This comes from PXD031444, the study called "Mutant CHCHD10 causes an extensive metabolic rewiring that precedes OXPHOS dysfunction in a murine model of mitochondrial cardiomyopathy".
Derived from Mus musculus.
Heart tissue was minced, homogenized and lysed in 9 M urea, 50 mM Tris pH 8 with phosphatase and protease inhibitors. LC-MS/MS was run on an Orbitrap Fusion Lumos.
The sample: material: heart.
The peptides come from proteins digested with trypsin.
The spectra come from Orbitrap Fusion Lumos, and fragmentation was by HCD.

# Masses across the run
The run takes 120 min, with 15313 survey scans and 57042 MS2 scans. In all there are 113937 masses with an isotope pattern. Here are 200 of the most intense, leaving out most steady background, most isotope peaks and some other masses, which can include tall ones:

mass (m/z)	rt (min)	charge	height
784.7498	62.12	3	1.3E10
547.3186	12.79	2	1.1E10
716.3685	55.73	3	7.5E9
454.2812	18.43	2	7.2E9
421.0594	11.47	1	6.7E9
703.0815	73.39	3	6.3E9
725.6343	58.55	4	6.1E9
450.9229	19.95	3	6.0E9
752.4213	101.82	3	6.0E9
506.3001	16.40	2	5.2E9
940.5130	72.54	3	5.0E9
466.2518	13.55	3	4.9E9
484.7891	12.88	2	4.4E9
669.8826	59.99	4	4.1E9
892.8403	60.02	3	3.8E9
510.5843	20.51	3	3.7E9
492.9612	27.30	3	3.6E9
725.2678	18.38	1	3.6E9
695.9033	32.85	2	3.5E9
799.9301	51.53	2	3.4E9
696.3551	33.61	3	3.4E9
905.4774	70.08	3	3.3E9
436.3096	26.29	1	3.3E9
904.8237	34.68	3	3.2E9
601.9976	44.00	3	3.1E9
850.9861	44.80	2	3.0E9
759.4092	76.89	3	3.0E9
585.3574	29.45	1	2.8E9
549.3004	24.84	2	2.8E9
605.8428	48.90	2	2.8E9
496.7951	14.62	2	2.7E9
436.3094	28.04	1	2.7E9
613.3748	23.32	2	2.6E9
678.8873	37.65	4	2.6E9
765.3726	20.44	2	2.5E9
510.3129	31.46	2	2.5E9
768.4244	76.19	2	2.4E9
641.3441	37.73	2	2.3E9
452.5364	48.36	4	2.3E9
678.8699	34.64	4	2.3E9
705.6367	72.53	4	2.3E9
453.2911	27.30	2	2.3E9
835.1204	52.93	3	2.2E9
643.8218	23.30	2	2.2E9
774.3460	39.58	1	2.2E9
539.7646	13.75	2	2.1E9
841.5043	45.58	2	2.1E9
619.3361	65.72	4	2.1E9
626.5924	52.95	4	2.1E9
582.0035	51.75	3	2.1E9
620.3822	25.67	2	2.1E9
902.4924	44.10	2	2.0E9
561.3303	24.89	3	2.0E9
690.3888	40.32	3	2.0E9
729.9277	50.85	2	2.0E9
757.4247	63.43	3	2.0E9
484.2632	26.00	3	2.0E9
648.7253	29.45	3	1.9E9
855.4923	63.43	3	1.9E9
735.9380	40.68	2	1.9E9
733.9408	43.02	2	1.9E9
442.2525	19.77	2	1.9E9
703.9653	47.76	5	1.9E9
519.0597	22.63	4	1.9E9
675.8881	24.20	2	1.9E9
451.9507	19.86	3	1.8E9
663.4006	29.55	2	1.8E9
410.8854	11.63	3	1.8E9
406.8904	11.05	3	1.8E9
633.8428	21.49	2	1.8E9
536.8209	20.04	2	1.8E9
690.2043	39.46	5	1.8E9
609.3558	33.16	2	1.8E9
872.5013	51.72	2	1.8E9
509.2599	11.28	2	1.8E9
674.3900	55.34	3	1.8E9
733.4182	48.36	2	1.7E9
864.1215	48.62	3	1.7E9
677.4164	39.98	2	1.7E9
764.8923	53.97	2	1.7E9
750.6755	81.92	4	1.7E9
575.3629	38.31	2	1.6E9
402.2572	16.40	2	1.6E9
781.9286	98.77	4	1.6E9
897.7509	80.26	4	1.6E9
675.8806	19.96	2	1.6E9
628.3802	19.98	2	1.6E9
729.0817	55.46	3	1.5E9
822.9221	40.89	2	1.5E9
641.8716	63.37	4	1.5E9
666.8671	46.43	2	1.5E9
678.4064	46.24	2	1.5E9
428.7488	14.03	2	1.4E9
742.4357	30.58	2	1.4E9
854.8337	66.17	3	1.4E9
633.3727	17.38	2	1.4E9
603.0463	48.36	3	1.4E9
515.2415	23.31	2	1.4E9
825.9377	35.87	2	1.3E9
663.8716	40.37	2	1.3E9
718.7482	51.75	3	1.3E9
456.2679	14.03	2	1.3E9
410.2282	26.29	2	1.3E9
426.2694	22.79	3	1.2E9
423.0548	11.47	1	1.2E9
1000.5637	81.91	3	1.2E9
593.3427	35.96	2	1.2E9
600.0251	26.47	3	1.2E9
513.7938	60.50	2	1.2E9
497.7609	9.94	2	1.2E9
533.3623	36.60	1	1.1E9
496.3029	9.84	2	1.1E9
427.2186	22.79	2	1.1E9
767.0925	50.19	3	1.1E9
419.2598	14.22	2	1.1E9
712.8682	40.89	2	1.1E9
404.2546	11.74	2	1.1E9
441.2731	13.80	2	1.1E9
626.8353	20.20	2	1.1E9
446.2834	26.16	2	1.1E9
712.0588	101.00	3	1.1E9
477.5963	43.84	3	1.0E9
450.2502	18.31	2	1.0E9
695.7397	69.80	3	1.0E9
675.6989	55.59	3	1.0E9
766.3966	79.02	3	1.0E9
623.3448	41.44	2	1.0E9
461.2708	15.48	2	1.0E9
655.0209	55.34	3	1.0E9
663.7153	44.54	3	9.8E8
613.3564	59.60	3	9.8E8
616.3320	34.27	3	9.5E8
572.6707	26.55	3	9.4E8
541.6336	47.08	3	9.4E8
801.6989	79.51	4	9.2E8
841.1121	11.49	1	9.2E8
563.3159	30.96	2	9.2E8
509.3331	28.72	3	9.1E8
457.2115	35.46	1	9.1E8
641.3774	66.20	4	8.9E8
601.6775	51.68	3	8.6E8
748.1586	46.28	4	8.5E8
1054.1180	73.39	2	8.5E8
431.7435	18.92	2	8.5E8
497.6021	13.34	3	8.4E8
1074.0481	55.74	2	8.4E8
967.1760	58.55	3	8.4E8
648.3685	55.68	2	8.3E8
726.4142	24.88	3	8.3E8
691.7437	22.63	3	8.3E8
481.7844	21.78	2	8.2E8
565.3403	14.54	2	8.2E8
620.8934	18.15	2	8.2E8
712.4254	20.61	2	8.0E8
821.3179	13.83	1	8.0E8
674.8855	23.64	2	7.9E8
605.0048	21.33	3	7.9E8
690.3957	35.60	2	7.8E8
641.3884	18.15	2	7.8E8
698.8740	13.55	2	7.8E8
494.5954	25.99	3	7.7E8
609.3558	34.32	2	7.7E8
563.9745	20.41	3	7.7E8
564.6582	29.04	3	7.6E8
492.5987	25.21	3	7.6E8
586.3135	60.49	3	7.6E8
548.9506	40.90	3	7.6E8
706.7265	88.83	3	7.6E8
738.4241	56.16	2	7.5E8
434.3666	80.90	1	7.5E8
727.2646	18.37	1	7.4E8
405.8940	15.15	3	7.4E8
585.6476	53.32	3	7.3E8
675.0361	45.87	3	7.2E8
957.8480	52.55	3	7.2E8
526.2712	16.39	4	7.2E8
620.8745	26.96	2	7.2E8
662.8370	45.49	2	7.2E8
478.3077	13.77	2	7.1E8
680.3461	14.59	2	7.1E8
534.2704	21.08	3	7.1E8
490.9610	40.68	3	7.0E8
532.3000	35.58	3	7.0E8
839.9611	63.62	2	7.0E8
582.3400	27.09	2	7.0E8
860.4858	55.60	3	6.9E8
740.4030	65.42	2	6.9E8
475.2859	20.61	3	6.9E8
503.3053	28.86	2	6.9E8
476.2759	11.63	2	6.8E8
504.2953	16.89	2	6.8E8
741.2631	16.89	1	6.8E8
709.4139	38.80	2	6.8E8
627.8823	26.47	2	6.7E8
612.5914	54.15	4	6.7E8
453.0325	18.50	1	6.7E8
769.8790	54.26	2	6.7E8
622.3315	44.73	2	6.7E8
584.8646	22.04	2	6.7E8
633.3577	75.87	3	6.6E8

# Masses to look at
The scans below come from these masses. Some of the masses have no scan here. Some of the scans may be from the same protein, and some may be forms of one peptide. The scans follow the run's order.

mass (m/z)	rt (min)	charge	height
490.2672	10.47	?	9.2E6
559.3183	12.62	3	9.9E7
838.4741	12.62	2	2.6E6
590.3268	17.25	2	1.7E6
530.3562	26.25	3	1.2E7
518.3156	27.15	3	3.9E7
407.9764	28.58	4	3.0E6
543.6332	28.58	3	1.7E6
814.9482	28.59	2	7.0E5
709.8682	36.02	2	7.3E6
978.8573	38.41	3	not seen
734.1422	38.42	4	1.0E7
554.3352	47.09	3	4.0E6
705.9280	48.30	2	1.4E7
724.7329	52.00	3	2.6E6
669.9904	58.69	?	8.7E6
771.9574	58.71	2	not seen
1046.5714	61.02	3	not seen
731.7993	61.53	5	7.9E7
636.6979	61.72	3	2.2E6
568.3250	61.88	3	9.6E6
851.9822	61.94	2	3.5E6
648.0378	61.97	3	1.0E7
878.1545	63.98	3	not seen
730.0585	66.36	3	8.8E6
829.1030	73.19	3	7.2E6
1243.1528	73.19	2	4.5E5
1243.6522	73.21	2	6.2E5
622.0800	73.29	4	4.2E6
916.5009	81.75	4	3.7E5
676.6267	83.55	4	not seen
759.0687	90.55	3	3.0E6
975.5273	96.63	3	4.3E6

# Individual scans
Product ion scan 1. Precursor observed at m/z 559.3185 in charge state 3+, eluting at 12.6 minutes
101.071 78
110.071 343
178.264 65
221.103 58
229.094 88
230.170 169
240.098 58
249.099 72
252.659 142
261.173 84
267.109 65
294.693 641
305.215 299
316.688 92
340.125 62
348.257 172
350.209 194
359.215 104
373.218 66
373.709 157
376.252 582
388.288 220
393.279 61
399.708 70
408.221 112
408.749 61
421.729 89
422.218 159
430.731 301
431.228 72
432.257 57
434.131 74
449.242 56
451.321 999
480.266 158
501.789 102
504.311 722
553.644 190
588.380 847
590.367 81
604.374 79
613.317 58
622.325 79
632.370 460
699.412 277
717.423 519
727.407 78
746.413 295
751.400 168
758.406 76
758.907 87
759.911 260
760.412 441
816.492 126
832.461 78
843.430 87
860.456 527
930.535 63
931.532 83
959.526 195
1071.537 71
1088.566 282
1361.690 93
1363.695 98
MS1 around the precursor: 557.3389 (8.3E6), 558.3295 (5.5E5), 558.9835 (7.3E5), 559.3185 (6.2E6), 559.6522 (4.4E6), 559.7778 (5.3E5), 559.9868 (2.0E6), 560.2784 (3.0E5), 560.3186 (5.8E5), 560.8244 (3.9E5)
Best match: (tmtpro)-AQQNNVEHK(tmtpro) (very high)
Source protein: Small ribosomal subunit protein eS7 (Rps7, P62082)
Peak assignments: Imm-Q = 101.071, Imm-H = 110.071, internal NN = 229.094, internal EH-H2O = 249.099, internal EH = 267.109, y2^2+ = 294.693, cleaved tag = 305.215, a1 = 348.257, y3-H2O^2+ = 350.209, y3^2+ = 359.215, b1 = 376.252, y4^2+ = 408.749, y1 = 451.321, b2 = 504.311, prec-NH3^3+ = 553.644, y2 = 588.380, a3 = 604.374, b8^2+ = 613.317, b3 = 632.370, y3-H2O = 699.412, y3 = 717.423, b4 = 746.413, y4 = 816.492, a5 = 832.461, b5-NH3 = 843.430, b5 = 860.456, y5 = 930.535, a6 = 931.532, b6 = 959.526, b7-NH3 = 1071.537, b7 = 1088.566

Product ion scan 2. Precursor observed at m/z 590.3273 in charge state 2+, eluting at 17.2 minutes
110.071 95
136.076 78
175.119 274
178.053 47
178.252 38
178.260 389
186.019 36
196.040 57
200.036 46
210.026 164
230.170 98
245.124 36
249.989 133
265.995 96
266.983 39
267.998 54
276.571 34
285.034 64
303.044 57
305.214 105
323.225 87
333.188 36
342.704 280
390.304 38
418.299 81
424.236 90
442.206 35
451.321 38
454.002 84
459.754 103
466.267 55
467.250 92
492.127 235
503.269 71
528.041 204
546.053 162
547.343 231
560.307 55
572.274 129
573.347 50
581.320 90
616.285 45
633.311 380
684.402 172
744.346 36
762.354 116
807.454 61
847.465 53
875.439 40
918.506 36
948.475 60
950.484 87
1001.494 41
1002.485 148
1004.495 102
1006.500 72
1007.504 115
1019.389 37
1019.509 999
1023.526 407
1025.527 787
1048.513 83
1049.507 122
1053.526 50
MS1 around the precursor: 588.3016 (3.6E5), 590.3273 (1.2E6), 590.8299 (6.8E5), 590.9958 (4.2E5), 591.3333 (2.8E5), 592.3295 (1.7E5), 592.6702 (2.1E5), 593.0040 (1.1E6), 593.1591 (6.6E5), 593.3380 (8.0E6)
Best match: (tmtpro)-IEHYASR (very high)
Source protein: Dystrophin (Dmd, P11531)
Peak assignments: Imm-H = 110.071, Imm-Y = 136.076, y1 = 175.119, y2-NH3 = 245.124, cleaved tag = 305.214, y3 = 333.188, a1 = 390.304, b1 = 418.299, b4^2+ = 424.236, b5^2+ = 459.754, b6^2+ = 503.269, b2 = 547.343, prec-H2O^2+ = 581.320, y5-NH3 = 616.285, y5 = 633.311, b3 = 684.402, y6-H2O = 744.346, y6 = 762.354, b4 = 847.465, b5 = 918.506

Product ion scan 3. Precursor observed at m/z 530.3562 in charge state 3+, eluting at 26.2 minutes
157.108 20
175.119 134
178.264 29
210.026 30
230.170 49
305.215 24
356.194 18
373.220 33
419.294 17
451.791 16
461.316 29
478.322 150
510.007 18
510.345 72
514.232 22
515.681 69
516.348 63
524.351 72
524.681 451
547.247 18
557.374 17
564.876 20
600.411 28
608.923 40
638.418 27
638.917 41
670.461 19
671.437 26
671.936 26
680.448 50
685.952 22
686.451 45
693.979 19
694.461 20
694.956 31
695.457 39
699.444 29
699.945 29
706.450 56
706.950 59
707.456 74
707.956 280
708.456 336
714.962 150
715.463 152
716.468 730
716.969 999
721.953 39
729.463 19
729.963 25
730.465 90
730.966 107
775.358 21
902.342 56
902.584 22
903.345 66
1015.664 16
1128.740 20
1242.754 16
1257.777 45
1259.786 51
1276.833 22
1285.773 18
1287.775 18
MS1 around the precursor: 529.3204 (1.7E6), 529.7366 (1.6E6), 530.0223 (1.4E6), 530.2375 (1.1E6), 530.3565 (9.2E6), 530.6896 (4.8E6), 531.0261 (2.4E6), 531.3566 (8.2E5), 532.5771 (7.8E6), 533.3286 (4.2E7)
Best match: (tmtpro)-RILPK(tmtpro)PTR (very high)
Source protein: Small ribosomal subunit protein eS7 (Rps7, P62082)
Peak assignments: y1-H2O = 157.108, y1 = 175.119, cleaved tag = 305.215, y3-NH3 = 356.194, y3 = 373.220, y5^2+ = 451.791, b1 = 461.316, prec-H2O^3+ = 524.351, prec-NH3^3+ = 524.681, b2-NH3 = 557.374, y7^2+ = 564.876, b5-NH3^2+ = 600.411, b5^2+ = 608.923, b3-NH3 = 670.461, y5 = 902.584, y6 = 1015.664, y7 = 1128.740

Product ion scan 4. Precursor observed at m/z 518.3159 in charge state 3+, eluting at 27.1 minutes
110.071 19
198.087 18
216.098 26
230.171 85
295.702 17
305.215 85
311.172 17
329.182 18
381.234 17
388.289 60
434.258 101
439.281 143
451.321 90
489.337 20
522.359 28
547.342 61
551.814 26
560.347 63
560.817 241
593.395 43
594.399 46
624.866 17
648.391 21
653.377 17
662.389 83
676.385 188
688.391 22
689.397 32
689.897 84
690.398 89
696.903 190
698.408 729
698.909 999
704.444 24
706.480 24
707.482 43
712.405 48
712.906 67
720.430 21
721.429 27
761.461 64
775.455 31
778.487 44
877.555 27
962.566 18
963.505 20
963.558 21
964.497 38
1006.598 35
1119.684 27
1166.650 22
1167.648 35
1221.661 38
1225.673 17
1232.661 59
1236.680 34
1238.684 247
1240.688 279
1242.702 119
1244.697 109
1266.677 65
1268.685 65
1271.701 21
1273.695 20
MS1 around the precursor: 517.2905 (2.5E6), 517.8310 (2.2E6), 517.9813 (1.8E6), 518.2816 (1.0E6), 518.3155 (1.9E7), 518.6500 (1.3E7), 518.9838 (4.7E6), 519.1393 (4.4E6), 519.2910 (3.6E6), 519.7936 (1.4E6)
Best match: (tmtpro)-EIEVGGGRK(tmtpro) (very high)
Source protein: Small ribosomal subunit protein eS7 (Rps7, P62082)
Peak assignments: y2-NH3^2+ = 295.702, cleaved tag = 305.215, y5-NH3^2+ = 381.234, b1 = 434.258, y6^2+ = 439.281, y1 = 451.321, b2 = 547.342, b8^2+ = 551.814, y8^2+ = 560.347, a3 = 648.391, b3 = 676.385, y4-NH3 = 704.444, y5-NH3 = 761.461, b4 = 775.455, y5 = 778.487, y6 = 877.555, y7 = 1006.598, y8 = 1119.684

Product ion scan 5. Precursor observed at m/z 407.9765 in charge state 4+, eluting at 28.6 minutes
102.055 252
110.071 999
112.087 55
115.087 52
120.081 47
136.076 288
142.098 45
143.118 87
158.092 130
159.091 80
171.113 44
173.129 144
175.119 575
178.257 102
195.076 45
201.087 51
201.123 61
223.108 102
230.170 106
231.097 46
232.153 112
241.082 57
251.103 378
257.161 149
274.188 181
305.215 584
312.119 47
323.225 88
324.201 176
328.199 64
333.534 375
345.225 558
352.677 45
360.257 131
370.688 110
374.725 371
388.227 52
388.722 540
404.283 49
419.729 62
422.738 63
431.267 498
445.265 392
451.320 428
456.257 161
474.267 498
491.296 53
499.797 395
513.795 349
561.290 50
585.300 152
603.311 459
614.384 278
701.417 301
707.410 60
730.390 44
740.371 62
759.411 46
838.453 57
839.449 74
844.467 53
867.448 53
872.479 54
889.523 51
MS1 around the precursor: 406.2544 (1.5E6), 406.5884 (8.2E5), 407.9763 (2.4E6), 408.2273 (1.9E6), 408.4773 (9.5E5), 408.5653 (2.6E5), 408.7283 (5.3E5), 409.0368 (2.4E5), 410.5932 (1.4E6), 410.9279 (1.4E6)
Best match: (tmtpro)-WRELHEEAVR (very high)
Source protein: Dystrophin (Dmd, P11531)
Peak assignments: Imm-E = 102.055, Imm-H = 110.071, Imm-R-NH3 = 112.087, internal AV-CO = 143.118, y1-NH3 = 158.092, Imm-W = 159.091, internal AV = 171.113, y1 = 175.119, internal EA = 201.087, y2-NH3 = 257.161, y2 = 274.188, cleaved tag = 305.215, b2^2+ = 324.201, y3-NH3 = 328.199, y3 = 345.225, y6^2+ = 370.688, b3^2+ = 388.722, b4^2+ = 445.265, y4-H2O = 456.257, y4 = 474.267, b1 = 491.296, b5^2+ = 513.795, y9-NH3^2+ = 561.290, y5-H2O = 585.300, y5 = 603.311, y6 = 740.371, b3-NH3 = 759.411, b4 = 889.523

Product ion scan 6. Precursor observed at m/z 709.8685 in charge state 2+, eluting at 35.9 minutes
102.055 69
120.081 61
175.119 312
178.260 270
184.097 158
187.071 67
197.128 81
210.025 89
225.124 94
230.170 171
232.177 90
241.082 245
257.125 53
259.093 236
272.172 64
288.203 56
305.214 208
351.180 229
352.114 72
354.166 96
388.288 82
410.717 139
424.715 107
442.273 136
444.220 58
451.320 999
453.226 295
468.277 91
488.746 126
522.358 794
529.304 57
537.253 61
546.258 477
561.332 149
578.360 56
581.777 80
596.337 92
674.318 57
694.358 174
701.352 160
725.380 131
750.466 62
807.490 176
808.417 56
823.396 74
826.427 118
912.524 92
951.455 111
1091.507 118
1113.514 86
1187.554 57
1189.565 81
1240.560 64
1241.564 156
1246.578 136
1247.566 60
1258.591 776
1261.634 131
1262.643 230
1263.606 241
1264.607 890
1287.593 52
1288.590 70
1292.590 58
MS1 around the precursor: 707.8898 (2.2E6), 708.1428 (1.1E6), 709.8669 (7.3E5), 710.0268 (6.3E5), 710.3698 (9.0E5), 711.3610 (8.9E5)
Best match: (tmtpro)-YQETMSSIR (high)
Source protein: Dystrophin (Dmd, P11531)
Peak assignments: Imm-E = 102.055, y1 = 175.119, y2 = 288.203, cleaved tag = 305.214, b1 = 468.277, b2 = 596.337, y6 = 694.358, prec-NH3^2+ = 701.352, b3 = 725.380, b4-H2O = 808.417, y7 = 823.396, b4 = 826.427, y8 = 951.455, b7-H2O = 1113.514

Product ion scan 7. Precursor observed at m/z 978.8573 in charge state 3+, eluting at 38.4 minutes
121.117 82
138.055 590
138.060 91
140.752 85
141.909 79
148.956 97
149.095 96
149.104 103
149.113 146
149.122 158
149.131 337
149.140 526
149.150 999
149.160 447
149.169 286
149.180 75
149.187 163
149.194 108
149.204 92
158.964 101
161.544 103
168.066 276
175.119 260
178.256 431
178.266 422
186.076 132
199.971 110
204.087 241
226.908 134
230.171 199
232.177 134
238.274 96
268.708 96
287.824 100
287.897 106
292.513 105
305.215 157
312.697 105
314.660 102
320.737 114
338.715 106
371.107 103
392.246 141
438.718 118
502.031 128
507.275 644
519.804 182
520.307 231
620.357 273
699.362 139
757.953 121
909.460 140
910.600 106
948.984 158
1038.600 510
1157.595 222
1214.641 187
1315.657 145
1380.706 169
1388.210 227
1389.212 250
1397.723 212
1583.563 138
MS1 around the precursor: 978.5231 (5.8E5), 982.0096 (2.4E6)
Best match: (tmtpro)-SDLPGSEK(tmtpro)DNEDGSTWK(tmtpro)R via the M+1 peak (moderate)
Source protein: Na(+)/H(+) exchange regulatory cofactor NHE-RF2 (Nherf2, Q9JHL1), if the peptide is right
Peak assignments: y1 = 175.119, cleaved tag = 305.215, b1 = 392.246, b2 = 507.275, y6^2+ = 519.804, y6^2+ iso1 = 520.307, b3 = 620.357, y6 = 1038.600, y15^2+ = 1157.595

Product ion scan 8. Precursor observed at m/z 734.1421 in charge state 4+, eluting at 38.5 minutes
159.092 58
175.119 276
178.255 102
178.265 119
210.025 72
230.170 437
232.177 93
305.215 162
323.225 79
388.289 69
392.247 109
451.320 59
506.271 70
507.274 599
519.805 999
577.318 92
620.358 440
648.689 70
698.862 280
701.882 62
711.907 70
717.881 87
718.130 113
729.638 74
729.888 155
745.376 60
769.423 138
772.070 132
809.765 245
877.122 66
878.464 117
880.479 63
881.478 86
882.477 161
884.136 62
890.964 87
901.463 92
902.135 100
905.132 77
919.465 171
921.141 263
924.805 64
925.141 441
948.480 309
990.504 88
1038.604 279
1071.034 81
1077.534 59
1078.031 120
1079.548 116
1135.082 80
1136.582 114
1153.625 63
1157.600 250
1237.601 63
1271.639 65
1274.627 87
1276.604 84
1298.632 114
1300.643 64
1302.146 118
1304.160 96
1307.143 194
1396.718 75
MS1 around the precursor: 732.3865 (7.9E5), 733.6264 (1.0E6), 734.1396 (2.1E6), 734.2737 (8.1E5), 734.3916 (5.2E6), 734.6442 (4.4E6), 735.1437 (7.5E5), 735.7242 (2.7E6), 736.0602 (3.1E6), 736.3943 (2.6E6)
Best match: (tmtpro)-SDLPGSEK(tmtpro)DNEDGSTWK(tmtpro)R (very high)
Source protein: Na(+)/H(+) exchange regulatory cofactor NHE-RF2 (Nherf2, Q9JHL1)
Peak assignments: Imm-W = 159.092, y1 = 175.119, cleaved tag = 305.215, b1 = 392.247, b2 = 507.274, y6^2+ = 519.805, y7^2+ = 577.318, b3 = 620.358, y11^3+ = 648.689, y9^2+ = 698.862, b8^2+ = 711.907, prec-H2O^4+ = 729.638, prec-NH3^4+ = 729.888, b9^2+ = 769.423, y15^3+ = 772.070, y16^3+ = 809.765, b11^2+ = 890.964, b12^2+ = 948.480, b7 = 990.504, y6 = 1038.604, b15^2+ = 1071.034, y7 = 1153.625, y15^2+ = 1157.600, y9 = 1396.718

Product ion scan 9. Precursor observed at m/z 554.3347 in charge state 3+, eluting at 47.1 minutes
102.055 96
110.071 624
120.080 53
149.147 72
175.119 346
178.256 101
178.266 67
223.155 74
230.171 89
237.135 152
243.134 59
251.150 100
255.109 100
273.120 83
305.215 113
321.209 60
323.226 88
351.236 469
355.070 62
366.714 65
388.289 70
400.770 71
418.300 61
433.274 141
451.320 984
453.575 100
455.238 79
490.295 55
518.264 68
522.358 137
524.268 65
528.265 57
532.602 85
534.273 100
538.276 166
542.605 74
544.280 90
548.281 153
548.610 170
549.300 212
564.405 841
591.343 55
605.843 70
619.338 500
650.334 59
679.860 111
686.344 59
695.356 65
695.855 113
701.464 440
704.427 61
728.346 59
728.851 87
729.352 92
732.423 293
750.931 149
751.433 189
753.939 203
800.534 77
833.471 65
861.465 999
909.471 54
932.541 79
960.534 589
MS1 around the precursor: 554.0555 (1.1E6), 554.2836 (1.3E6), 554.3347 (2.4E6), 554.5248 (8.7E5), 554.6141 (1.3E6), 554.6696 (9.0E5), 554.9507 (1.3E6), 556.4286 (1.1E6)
Best match: (tmtpro)-QGELEVHLK(tmtpro) (very high)
Source protein: Dystrophin (Dmd, P11531)
Peak assignments: Imm-E = 102.055, Imm-H = 110.071, internal HL-CO = 223.155, internal VH = 237.135, internal EL = 243.134, internal HL = 251.150, cleaved tag = 305.215, y3^2+ = 351.236, y4^2+ = 400.770, b1 = 433.274, y1 = 451.320, b2 = 490.295, b7^2+ = 549.300, y2 = 564.405, a3 = 591.343, b8^2+ = 605.843, b3 = 619.338, y3 = 701.464, a4 = 704.427, b4 = 732.423, y4 = 800.534, a5 = 833.471, b5 = 861.465, a6 = 932.541, b6 = 960.534

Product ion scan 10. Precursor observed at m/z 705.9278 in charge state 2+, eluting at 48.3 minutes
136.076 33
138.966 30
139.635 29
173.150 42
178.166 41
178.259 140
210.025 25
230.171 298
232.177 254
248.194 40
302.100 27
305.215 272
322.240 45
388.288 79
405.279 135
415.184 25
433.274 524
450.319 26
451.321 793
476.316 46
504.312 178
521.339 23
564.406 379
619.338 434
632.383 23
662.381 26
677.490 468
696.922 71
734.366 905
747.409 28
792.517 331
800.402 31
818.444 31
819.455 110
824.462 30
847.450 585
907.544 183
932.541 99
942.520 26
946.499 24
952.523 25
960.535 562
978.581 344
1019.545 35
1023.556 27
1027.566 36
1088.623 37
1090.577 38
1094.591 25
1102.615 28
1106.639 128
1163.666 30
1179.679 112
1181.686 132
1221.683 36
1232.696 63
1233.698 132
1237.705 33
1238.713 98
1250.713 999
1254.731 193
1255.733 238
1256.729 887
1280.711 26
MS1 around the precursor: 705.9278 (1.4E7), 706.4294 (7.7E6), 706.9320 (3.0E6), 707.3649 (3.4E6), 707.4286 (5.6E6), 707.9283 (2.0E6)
Best match: (tmtpro)-QADDLLK(tmtpro) (very high)
Source protein: Dystrophin (Dmd, P11531)
Peak assignments: internal ADD = 302.100, cleaved tag = 305.215, a1 = 405.279, internal ADDL = 415.184, b1 = 433.274, y1 = 451.321, a2 = 476.316, b2 = 504.312, y2 = 564.406, b3 = 619.338, y3 = 677.490, prec-H2O^2+ = 696.922, b4 = 734.366, y4 = 792.517, a5 = 819.455, b5 = 847.450, y5 = 907.544, a6 = 932.541, b6-H2O = 942.520, b6 = 960.535, y6 = 978.581

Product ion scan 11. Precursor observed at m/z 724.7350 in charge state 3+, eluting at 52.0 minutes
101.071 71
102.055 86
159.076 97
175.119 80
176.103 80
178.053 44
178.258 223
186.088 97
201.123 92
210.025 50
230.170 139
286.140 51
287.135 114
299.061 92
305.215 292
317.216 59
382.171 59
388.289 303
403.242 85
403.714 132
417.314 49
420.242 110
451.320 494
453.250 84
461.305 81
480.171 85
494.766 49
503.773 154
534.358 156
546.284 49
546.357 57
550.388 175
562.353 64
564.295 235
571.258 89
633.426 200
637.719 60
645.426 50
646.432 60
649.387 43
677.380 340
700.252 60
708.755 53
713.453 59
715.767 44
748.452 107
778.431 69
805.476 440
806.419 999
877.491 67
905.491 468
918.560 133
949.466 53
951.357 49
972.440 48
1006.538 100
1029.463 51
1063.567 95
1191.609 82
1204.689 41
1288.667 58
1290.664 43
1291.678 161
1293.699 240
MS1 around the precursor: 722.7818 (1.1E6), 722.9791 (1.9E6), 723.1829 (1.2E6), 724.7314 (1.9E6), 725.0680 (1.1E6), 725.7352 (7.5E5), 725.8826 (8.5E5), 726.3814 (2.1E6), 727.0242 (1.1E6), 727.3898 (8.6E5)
Best match: (tmtpro)-QINC(cam)EVTESSGIVK(tmtpro) (high)
Source protein: Integrin alpha-4 (Itga4, Q00651)
Peak assignments: Imm-Q = 101.071, Imm-E = 102.055, cleaved tag = 305.215, y1 = 451.320, b2 = 546.357, y2 = 550.388, b5 = 949.466

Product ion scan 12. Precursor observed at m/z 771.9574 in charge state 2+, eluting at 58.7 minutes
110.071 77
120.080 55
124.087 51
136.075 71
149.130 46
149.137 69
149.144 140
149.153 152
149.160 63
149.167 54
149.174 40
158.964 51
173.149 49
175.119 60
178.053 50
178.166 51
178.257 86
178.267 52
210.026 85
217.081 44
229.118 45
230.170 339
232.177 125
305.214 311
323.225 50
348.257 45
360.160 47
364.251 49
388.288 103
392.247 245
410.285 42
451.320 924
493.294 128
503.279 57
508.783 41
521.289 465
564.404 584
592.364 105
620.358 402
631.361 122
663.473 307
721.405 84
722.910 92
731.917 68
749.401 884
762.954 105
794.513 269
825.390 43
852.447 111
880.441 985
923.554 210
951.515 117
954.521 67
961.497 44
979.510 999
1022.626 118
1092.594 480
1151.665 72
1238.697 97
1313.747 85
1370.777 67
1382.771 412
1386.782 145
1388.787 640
Best match: (tmtpro)-SEVEMVIK(tmtpro) (very high)
Source protein: Dystrophin (Dmd, P11531)
Peak assignments: internal EV = 229.118, cleaved tag = 305.214, internal VEM = 360.160, a1 = 364.251, b1 = 392.247, y1 = 451.320, a2 = 493.294, b2-H2O = 503.279, b2 = 521.289, y2 = 564.404, a3 = 592.364, b3 = 620.358, y3 = 663.473, a4 = 721.405, b4 = 749.401, prec-H2O^2+ = 762.954, y4 = 794.513, a5 = 852.447, b5 = 880.441, y5 = 923.554, a6 = 951.515, b6-H2O = 961.497, b6 = 979.510, y6 = 1022.626, b7 = 1092.594, y7 = 1151.665

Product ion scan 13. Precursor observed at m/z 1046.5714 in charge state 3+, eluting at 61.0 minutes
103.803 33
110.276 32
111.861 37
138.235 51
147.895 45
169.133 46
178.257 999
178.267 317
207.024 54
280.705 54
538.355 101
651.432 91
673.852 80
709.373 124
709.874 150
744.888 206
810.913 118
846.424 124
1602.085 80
Best match: (tmtpro)-RQAEGLSENGAAMAVEPTQIQLSK(tmtpro) via the M+1 peak (low)
Source protein: Dystrophin (Dmd, P11531), if the peptide is right
Peak assignments: y2 = 538.355, y3 = 651.432, b10^2+ = 673.852, b11^2+ = 709.373, b11^2+ iso1 = 709.874, b12^2+ = 744.888

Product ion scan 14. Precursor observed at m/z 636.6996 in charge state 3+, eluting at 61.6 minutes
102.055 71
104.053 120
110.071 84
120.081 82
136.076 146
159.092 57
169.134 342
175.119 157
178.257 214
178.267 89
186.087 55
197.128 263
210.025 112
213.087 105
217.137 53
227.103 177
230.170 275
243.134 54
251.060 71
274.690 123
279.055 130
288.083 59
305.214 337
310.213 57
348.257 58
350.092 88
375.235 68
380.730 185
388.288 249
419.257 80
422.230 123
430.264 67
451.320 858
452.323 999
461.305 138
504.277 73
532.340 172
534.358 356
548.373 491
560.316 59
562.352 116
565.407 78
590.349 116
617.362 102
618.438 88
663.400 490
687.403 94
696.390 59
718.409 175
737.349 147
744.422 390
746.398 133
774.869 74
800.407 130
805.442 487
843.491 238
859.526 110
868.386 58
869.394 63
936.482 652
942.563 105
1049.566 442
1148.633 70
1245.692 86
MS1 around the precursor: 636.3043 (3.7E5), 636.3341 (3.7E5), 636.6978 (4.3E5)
Best match: TK(tmtpro)EPVIMSTLETVR (very high)
Source protein: Dystrophin (Dmd, P11531)
Peak assignments: Imm-E = 102.055, Imm-M = 104.053, y1 = 175.119, cleaved tag = 305.214, internal PVI = 310.213, y3 = 375.235, b4^2+ = 380.730, b5^2+ = 430.264, y4 = 504.277, b2 = 534.358, y5 = 617.362, b3 = 663.400, y6 = 718.409, y7 = 805.442, b5 = 859.526, y8 = 936.482, y9 = 1049.566, y10 = 1148.633, y11 = 1245.692

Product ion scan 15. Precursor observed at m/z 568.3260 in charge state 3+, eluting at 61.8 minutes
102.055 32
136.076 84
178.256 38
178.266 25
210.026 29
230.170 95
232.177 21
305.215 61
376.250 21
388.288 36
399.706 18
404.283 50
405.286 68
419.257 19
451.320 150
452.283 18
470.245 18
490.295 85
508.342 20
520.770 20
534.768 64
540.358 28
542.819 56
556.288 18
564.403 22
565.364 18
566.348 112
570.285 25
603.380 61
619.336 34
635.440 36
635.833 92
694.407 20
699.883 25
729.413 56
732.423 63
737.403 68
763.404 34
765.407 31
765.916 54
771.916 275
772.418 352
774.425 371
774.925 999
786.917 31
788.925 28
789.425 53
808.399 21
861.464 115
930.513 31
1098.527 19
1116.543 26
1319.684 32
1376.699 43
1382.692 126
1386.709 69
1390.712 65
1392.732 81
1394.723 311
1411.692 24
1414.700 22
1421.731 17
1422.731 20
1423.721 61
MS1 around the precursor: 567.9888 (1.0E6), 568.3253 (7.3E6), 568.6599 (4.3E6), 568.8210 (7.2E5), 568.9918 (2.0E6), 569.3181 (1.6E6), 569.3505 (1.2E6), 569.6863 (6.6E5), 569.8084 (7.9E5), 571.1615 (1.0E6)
Best match: (tmtpro)-ANLEELYDK(tmtpro) (high)
Source protein: Required for meiotic nuclear division protein 1 homolog (Rmnd1, Q8CI78)
Peak assignments: Imm-E = 102.055, Imm-Y = 136.076, cleaved tag = 305.215, b1 = 376.250, y1 = 451.320, b2 = 490.295, y2 = 566.348, b3 = 603.380, y3 = 729.413, b4 = 732.423, b5 = 861.464

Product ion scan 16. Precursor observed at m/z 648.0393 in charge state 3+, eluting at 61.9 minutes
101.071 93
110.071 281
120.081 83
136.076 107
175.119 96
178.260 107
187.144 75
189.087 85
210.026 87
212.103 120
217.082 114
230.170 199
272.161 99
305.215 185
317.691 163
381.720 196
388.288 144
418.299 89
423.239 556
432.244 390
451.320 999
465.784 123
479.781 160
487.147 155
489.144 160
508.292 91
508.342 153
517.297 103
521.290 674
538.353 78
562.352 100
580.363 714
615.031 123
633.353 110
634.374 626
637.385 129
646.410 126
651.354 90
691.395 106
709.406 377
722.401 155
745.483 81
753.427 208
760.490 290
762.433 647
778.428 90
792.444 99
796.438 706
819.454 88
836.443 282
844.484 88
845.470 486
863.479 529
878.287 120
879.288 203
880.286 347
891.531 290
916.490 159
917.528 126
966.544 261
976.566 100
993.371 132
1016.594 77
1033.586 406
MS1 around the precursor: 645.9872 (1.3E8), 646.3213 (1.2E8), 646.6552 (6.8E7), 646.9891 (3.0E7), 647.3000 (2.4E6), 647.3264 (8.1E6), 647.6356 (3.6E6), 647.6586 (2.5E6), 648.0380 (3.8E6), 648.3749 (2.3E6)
Best match: (tmtpro)-TDLQTLGLSEEK(tmtpro) (very high)
Source protein: COMM domain-containing protein 7 (Commd7, Q8BG94)
Peak assignments: Imm-Q = 101.071, internal SE-CO = 189.087, internal SE = 217.082, internal TLG = 272.161, cleaved tag = 305.215, y1 = 451.320, b2 = 521.290, y2-H2O = 562.352, y2 = 580.363, b3 = 634.374, y3-H2O = 691.395, y3 = 709.406, b4 = 762.433, y4-H2O = 778.428, y4 = 796.438, b5-H2O = 845.470, b5 = 863.479, y6 = 966.544, b6 = 976.566, b7 = 1033.586

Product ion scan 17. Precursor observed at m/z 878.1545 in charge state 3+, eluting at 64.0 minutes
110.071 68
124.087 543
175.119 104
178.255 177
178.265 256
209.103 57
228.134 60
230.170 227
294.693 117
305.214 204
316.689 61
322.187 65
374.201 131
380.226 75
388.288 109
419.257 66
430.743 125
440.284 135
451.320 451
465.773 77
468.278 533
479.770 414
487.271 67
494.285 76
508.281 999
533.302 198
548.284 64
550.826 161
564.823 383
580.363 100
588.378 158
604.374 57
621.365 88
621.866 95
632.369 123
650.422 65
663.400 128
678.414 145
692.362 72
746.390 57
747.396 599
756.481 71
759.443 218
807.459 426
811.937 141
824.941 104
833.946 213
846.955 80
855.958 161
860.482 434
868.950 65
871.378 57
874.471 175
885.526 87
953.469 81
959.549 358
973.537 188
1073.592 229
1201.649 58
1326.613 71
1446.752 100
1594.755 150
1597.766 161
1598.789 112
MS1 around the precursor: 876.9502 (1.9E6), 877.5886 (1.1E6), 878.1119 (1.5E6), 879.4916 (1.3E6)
Best match: (tmtpro)-NNVDLVNIGSTDIVDGNHK(tmtpro) (high)
Source protein: Dystrophin (Dmd, P11531)
Peak assignments: Imm-H = 110.071, y2^2+ = 294.693, cleaved tag = 305.214, y4^2+ = 380.226, b1 = 419.257, internal LVNI = 440.284, y1 = 451.320, y6^2+ = 487.271, b2 = 533.302, y2 = 588.378, a3 = 604.374, b3 = 632.369, b4 = 747.396, y4 = 759.443, b5 = 860.482, y5 = 874.471, b6 = 959.549, y6 = 973.537, b7 = 1073.592, y8 = 1201.649, y11 = 1446.752

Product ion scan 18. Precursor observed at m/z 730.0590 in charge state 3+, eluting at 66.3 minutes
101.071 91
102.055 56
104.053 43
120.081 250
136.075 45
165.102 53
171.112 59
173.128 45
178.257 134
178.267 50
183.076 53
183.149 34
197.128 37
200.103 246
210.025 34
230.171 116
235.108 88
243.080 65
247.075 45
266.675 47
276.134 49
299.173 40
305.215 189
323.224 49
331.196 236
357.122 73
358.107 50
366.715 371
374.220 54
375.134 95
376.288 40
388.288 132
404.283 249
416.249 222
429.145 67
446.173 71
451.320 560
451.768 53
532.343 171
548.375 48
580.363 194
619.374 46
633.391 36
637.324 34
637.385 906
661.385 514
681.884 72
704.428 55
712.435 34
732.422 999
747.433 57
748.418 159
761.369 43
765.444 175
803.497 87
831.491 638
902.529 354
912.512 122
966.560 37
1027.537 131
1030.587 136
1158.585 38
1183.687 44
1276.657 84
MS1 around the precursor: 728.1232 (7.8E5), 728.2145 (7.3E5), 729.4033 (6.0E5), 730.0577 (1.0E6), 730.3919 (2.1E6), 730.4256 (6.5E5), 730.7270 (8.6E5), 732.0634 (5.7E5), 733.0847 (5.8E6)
Best match: (tmtpro)-VQEAVAQMDFQGEK(tmtpro) (very high)
Source protein: Dystrophin (Dmd, P11531)
Peak assignments: Imm-Q = 101.071, Imm-E = 102.055, Imm-M = 104.053, Imm-F = 120.081, internal AV = 171.112, internal AQ = 200.103, internal MD = 247.075, internal FQ = 276.134, internal VAQ = 299.173, cleaved tag = 305.215, y4-H2O^2+ = 374.220, internal QMD = 375.134, a1 = 376.288, b1 = 404.283, internal AQMD = 446.173, y1 = 451.320, b2 = 532.343, y2 = 580.363, y3-H2O = 619.374, a3 = 633.391, y3 = 637.385, b3 = 661.385, a4 = 704.428, b4 = 732.422, y4-H2O = 747.433, y4-NH3 = 748.418, y4 = 765.444, a5 = 803.497, b5 = 831.491, b6 = 902.529, y5 = 912.512, y6 = 1027.537, b7 = 1030.587, y7 = 1158.585, b9 = 1276.657

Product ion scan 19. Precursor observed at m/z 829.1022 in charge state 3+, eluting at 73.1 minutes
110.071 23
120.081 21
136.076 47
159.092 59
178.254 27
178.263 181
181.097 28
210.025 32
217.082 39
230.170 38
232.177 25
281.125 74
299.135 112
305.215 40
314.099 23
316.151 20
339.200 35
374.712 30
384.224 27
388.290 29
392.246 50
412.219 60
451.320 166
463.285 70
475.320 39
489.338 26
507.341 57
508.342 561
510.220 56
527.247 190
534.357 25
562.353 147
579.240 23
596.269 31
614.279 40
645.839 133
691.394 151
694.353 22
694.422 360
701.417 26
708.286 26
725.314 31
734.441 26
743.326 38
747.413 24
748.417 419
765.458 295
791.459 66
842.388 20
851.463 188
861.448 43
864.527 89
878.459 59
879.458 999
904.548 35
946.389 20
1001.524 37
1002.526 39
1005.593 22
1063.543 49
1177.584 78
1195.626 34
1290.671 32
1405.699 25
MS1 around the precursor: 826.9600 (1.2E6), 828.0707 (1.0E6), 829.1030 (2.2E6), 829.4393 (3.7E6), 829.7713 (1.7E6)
Best match: (tmtpro)-SAVEGMPSNLDSEVAWGK(tmtpro) (very high)
Source protein: Dystrophin (Dmd, P11531)
Peak assignments: Imm-W = 159.092, internal SE = 217.082, internal PSN-H2O = 281.125, internal PSN = 299.135, cleaved tag = 305.215, internal LDS = 316.151, y3-NH3^2+ = 339.200, b1 = 392.246, internal PSNL = 412.219, y1 = 451.320, b2 = 463.285, y2 = 508.342, internal PSNLD = 527.247, a3 = 534.357, b3 = 562.353, internal PSNLDS = 614.279, b4 = 691.394, y3 = 694.422, b5 = 748.417, y4 = 765.458, a6 = 851.463, b6-H2O = 861.448, y5 = 864.527, b6 = 879.458, b8 = 1063.543, b9 = 1177.584, y8 = 1195.626, b10 = 1290.671, b11 = 1405.699

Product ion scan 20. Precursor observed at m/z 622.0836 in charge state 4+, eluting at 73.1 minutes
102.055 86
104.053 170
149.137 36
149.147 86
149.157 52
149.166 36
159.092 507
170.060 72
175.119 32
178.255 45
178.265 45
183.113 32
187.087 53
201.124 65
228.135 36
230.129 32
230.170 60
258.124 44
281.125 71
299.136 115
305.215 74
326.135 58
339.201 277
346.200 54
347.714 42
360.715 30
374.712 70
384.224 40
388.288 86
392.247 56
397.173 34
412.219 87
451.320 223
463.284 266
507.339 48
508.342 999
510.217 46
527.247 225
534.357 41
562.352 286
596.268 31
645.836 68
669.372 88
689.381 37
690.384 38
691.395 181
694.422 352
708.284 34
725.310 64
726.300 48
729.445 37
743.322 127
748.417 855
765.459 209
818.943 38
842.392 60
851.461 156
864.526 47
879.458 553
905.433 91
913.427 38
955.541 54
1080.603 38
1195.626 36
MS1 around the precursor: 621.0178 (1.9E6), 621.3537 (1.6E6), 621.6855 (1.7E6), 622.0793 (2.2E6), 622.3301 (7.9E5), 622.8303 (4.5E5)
The same neutral mass as scan 19, at another charge and at about the same time. Shared peaks include that scan's b5, b6, y1, y2, y3, y4, y5 and y8.
Best match: (tmtpro)-SAVEGMPSNLDSEVAWGK(tmtpro) (high)
Source protein: Dystrophin (Dmd, P11531)
Peak assignments: Imm-E = 102.055, Imm-M = 104.053, Imm-W = 159.092, internal NL = 228.135, internal AW-CO = 230.129, internal AW = 258.124, internal PSN-H2O = 281.125, internal PSN = 299.136, cleaved tag = 305.215, y3-NH3^2+ = 339.201, y3^2+ = 347.714, b1 = 392.247, internal PSNL = 412.219, y1 = 451.320, b2 = 463.284, y2 = 508.342, internal PSNLD = 527.247, a3 = 534.357, b3 = 562.352, b4 = 691.395, y3 = 694.422, b5 = 748.417, y4 = 765.459, a6 = 851.461, y5 = 864.526, b6 = 879.458, y7 = 1080.603, y8 = 1195.626

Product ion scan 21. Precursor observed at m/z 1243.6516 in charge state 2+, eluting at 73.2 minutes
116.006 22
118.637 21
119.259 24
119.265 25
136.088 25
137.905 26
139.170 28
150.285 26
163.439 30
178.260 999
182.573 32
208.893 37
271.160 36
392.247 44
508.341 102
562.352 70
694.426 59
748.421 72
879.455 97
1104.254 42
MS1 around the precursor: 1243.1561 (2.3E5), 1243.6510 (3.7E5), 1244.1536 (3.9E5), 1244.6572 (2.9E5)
Best match: (tmtpro)-SAVEGMPSNLDSEVAWGK(tmtpro) via the M+1 peak (high)
Source protein: Dystrophin (Dmd, P11531)
Peak assignments: b1 = 392.247, y2 = 508.341, b3 = 562.352, y3 = 694.426, b5 = 748.421, b6 = 879.455

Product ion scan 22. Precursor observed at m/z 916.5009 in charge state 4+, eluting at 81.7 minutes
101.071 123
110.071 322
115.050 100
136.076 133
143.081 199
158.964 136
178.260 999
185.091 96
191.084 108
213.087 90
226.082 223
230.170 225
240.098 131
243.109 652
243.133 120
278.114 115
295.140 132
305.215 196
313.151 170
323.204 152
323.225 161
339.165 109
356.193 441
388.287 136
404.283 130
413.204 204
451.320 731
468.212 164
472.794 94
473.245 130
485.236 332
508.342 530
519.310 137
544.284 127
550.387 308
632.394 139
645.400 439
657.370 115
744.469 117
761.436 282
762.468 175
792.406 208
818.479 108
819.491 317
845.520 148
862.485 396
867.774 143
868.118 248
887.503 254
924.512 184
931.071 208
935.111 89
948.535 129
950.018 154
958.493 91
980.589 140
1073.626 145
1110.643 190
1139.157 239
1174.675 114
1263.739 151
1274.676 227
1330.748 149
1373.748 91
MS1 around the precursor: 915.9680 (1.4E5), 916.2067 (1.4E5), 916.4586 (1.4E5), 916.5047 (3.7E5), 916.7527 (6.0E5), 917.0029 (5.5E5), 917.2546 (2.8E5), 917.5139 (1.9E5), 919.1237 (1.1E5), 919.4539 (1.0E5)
Best match: NQLEIYNQPSQAGPFDIK(tmtpro)EIEVTVHGK(tmtpro) (very high)
Source protein: Dystrophin (Dmd, P11531)
Peak assignments: Imm-Q = 101.071, Imm-H = 110.071, Imm-Y = 136.076, internal PS = 185.091, b2-NH3 = 226.082, b2 = 243.109, internal LE = 243.133, internal YN = 278.114, internal QPS-H2O = 295.140, cleaved tag = 305.215, internal QPS = 313.151, y3^2+ = 323.204, b3-NH3 = 339.165, b3 = 356.193, y1 = 451.320, b4-NH3 = 468.212, y6^2+ = 472.794, b4 = 485.236, y2 = 508.342, y3 = 645.400, y4 = 744.469, y5 = 845.520, y19^3+ = 887.503, y11^2+ = 931.071, y7 = 1073.626, y14^2+ = 1110.643, y15^2+ = 1139.157, y16^2+ = 1174.675, y19^2+ = 1330.748

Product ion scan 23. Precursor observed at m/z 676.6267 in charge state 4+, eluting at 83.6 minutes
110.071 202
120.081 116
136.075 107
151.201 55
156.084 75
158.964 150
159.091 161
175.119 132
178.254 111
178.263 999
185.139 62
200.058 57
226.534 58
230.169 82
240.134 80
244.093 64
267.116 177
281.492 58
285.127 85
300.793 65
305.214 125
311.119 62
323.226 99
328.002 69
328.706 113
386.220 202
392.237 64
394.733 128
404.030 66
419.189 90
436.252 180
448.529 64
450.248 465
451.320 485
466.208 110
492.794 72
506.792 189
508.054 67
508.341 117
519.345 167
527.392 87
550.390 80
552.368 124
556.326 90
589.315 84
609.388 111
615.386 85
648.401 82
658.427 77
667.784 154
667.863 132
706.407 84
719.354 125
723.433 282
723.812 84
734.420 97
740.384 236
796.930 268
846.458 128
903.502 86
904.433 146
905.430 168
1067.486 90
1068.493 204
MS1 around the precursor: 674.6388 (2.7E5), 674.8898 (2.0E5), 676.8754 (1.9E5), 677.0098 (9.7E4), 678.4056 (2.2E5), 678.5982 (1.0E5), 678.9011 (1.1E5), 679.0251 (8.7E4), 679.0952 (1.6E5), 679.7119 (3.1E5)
Best match: (tmtpro)-TLHDQLVLAAEK(tmtpro)LEDEDR (very high)
Source protein: Angiotensinogen (Agt, P11859)
Peak assignments: Imm-H = 110.071, y1 = 175.119, cleaved tag = 305.214, b3^2+ = 328.706, b4^2+ = 386.220, y3 = 419.189, b5^2+ = 450.248, b6^2+ = 506.792, b2 = 519.345, b7^2+ = 556.326, y10^2+ = 740.384, y11^2+ = 796.930, y12^2+ = 846.458

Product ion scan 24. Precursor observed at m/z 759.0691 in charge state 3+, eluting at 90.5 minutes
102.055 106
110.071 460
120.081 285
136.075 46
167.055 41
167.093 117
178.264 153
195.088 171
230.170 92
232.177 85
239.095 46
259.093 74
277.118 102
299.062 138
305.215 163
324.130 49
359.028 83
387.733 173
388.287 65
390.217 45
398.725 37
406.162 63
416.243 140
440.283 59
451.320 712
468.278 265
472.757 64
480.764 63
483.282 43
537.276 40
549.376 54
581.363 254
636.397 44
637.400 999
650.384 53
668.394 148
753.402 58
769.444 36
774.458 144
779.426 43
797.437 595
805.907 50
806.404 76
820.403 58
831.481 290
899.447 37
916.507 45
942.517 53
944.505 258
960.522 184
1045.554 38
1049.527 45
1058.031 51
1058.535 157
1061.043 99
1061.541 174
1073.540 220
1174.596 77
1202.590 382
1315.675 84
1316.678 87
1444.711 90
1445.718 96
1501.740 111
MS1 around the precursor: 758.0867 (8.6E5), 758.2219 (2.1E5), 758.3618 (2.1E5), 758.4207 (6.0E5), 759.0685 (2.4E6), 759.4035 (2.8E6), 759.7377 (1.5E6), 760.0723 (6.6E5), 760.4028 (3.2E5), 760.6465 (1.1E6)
Best match: (tmtpro)-YLSEFEEIEGHWK(tmtpro) (very high)
Source protein: Dystrophin (Dmd, P11531)
Peak assignments: Imm-E = 102.055, Imm-H = 110.071, Imm-F = 120.081, Imm-Y = 136.075, internal GH-CO = 167.093, internal GH = 195.088, internal EE = 259.093, internal EF = 277.118, cleaved tag = 305.215, internal EGH = 324.130, y3^2+ = 387.733, internal EFE = 406.162, y4^2+ = 416.243, a1 = 440.283, y1 = 451.320, b1 = 468.278, y5^2+ = 480.764, b2 = 581.363, y2 = 637.400, b3-H2O = 650.384, b3 = 668.394, a4 = 769.444, y3 = 774.458, b4-H2O = 779.426, b4 = 797.437, y4 = 831.481, a5 = 916.507, y5-H2O = 942.517, b5 = 944.505, y5 = 960.522, a6 = 1045.554, b6 = 1073.540, a7 = 1174.596, b7 = 1202.590, b8 = 1315.675, b8 iso1 = 1316.678, b9 = 1444.711, b9 iso1 = 1445.718, b10 = 1501.740

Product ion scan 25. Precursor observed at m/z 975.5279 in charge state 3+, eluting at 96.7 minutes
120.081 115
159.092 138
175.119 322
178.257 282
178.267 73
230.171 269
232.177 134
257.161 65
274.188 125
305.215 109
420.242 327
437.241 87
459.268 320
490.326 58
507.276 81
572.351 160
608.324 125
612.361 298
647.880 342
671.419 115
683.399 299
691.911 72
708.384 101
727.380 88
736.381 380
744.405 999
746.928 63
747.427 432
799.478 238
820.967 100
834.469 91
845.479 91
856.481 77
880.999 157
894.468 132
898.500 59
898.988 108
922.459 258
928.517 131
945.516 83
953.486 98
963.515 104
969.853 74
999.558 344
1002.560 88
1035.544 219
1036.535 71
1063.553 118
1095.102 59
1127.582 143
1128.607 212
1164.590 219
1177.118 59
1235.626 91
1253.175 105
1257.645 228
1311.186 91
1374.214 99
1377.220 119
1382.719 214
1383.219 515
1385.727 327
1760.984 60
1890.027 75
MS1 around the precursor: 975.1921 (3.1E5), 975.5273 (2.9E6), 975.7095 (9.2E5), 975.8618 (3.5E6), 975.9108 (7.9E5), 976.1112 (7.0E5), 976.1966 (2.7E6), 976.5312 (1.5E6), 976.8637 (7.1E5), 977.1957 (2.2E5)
Best match: (tmtpro)-DSTQWLEAK(tmtpro)EEAEQVIGQVR (very high)
Source protein: Dystrophin (Dmd, P11531)
Peak assignments: Imm-W = 159.092, y1 = 175.119, y2-NH3 = 257.161, y2 = 274.188, cleaved tag = 305.215, b1 = 420.242, y4 = 459.268, b2 = 507.276, y5 = 572.351, b3 = 608.324, y6 = 671.419, a4 = 708.384, b4 = 736.381, y7 = 799.478, b9^2+ = 834.469, y12^2+ = 845.479, y13^2+ = 880.999, a5 = 894.468, b10^2+ = 898.988, b5 = 922.459, y8 = 928.517, y14^2+ = 945.516, b11^2+ = 963.515, prec-NH3^3+ = 969.853, y9 = 999.558, b6 = 1035.544, b13^2+ = 1063.553, y16^2+ = 1095.102, b14^2+ = 1127.582, y10 = 1128.607, b7 = 1164.590, b15^2+ = 1177.118, b8 = 1235.626, y19^2+ = 1253.175, y11 = 1257.645, y13 = 1760.984, y14 = 1890.027

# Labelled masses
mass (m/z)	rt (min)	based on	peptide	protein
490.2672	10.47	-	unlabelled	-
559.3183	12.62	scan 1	(tmtpro)-AQQNNVEHK(tmtpro)	Rps7
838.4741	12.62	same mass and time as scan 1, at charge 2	(tmtpro)-AQQNNVEHK(tmtpro)	Rps7
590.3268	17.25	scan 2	(tmtpro)-IEHYASR	Dmd
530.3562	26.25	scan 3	(tmtpro)-RILPK(tmtpro)PTR	Rps7
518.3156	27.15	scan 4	(tmtpro)-EIEVGGGRK(tmtpro)	Rps7
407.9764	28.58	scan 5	(tmtpro)-WRELHEEAVR	Dmd
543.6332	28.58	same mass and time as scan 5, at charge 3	(tmtpro)-WRELHEEAVR	Dmd
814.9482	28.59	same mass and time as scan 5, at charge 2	(tmtpro)-WRELHEEAVR	Dmd
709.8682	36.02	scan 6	(tmtpro)-YQETMSSIR	Dmd
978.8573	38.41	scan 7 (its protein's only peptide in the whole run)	(tmtpro)-SDLPGSEK(tmtpro)DNEDGSTWK(tmtpro)R via the M+1 peak (uncertain)	Nherf2, if the peptide is right (rests on one peptide)
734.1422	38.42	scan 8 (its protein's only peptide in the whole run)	(tmtpro)-SDLPGSEK(tmtpro)DNEDGSTWK(tmtpro)R	Nherf2 (rests on one peptide)
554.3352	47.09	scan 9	(tmtpro)-QGELEVHLK(tmtpro)	Dmd
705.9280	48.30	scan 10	(tmtpro)-QADDLLK(tmtpro)	Dmd
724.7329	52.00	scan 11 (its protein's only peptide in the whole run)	(tmtpro)-QINC(cam)EVTESSGIVK(tmtpro)	Itga4 (rests on one peptide)
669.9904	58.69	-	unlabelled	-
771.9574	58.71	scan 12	(tmtpro)-SEVEMVIK(tmtpro)	Dmd
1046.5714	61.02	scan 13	(tmtpro)-RQAEGLSENGAAMAVEPTQIQLSK(tmtpro) via the M+1 peak (uncertain)	Dmd, if the peptide is right
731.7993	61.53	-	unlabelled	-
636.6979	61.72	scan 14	TK(tmtpro)EPVIMSTLETVR	Dmd
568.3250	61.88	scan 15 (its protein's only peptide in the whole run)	(tmtpro)-ANLEELYDK(tmtpro)	Rmnd1 (rests on one peptide)
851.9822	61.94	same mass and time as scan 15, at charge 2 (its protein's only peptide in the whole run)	(tmtpro)-ANLEELYDK(tmtpro)	Rmnd1 (rests on one peptide)
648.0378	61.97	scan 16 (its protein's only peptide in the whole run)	(tmtpro)-TDLQTLGLSEEK(tmtpro)	Commd7 (rests on one peptide)
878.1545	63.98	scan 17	(tmtpro)-NNVDLVNIGSTDIVDGNHK(tmtpro)	Dmd
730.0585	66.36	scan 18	(tmtpro)-VQEAVAQMDFQGEK(tmtpro)	Dmd
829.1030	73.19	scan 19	(tmtpro)-SAVEGMPSNLDSEVAWGK(tmtpro)	Dmd
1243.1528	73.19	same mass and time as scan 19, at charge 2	(tmtpro)-SAVEGMPSNLDSEVAWGK(tmtpro)	Dmd
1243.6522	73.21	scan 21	(tmtpro)-SAVEGMPSNLDSEVAWGK(tmtpro) via the M+1 peak	Dmd
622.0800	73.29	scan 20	(tmtpro)-SAVEGMPSNLDSEVAWGK(tmtpro)	Dmd
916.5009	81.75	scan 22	NQLEIYNQPSQAGPFDIK(tmtpro)EIEVTVHGK(tmtpro)	Dmd
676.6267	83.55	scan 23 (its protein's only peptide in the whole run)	(tmtpro)-TLHDQLVLAAEK(tmtpro)LEDEDR	Agt (rests on one peptide)
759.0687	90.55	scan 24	(tmtpro)-YLSEFEEIEGHWK(tmtpro)	Dmd
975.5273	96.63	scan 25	(tmtpro)-DSTQWLEAK(tmtpro)EEAEQVIGQVR	Dmd

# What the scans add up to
- Scans 1, 3 and 4: 3 peptides of Small ribosomal subunit protein eS7 (Rps7, P62082). These scans cover residues 50-58, 99-106 and 161-169 of its 194 residues.
- Scans 2, 5, 6, 9, 10, 12, 14, 17, 18, 19, 20, 21, 22, 24 and 25: 13 peptides of Dystrophin (Dmd, P11531). These scans cover residues 87-105, 946-954, 1020-1032, 1353-1362, 1519-1526, 1600-1617, 1887-1893, 2076-2089, 2313-2321, 2342-2368, 2574-2593, 2850-2863 and 3430-3436 of its 3678 residues. Scan 13 may belong here too.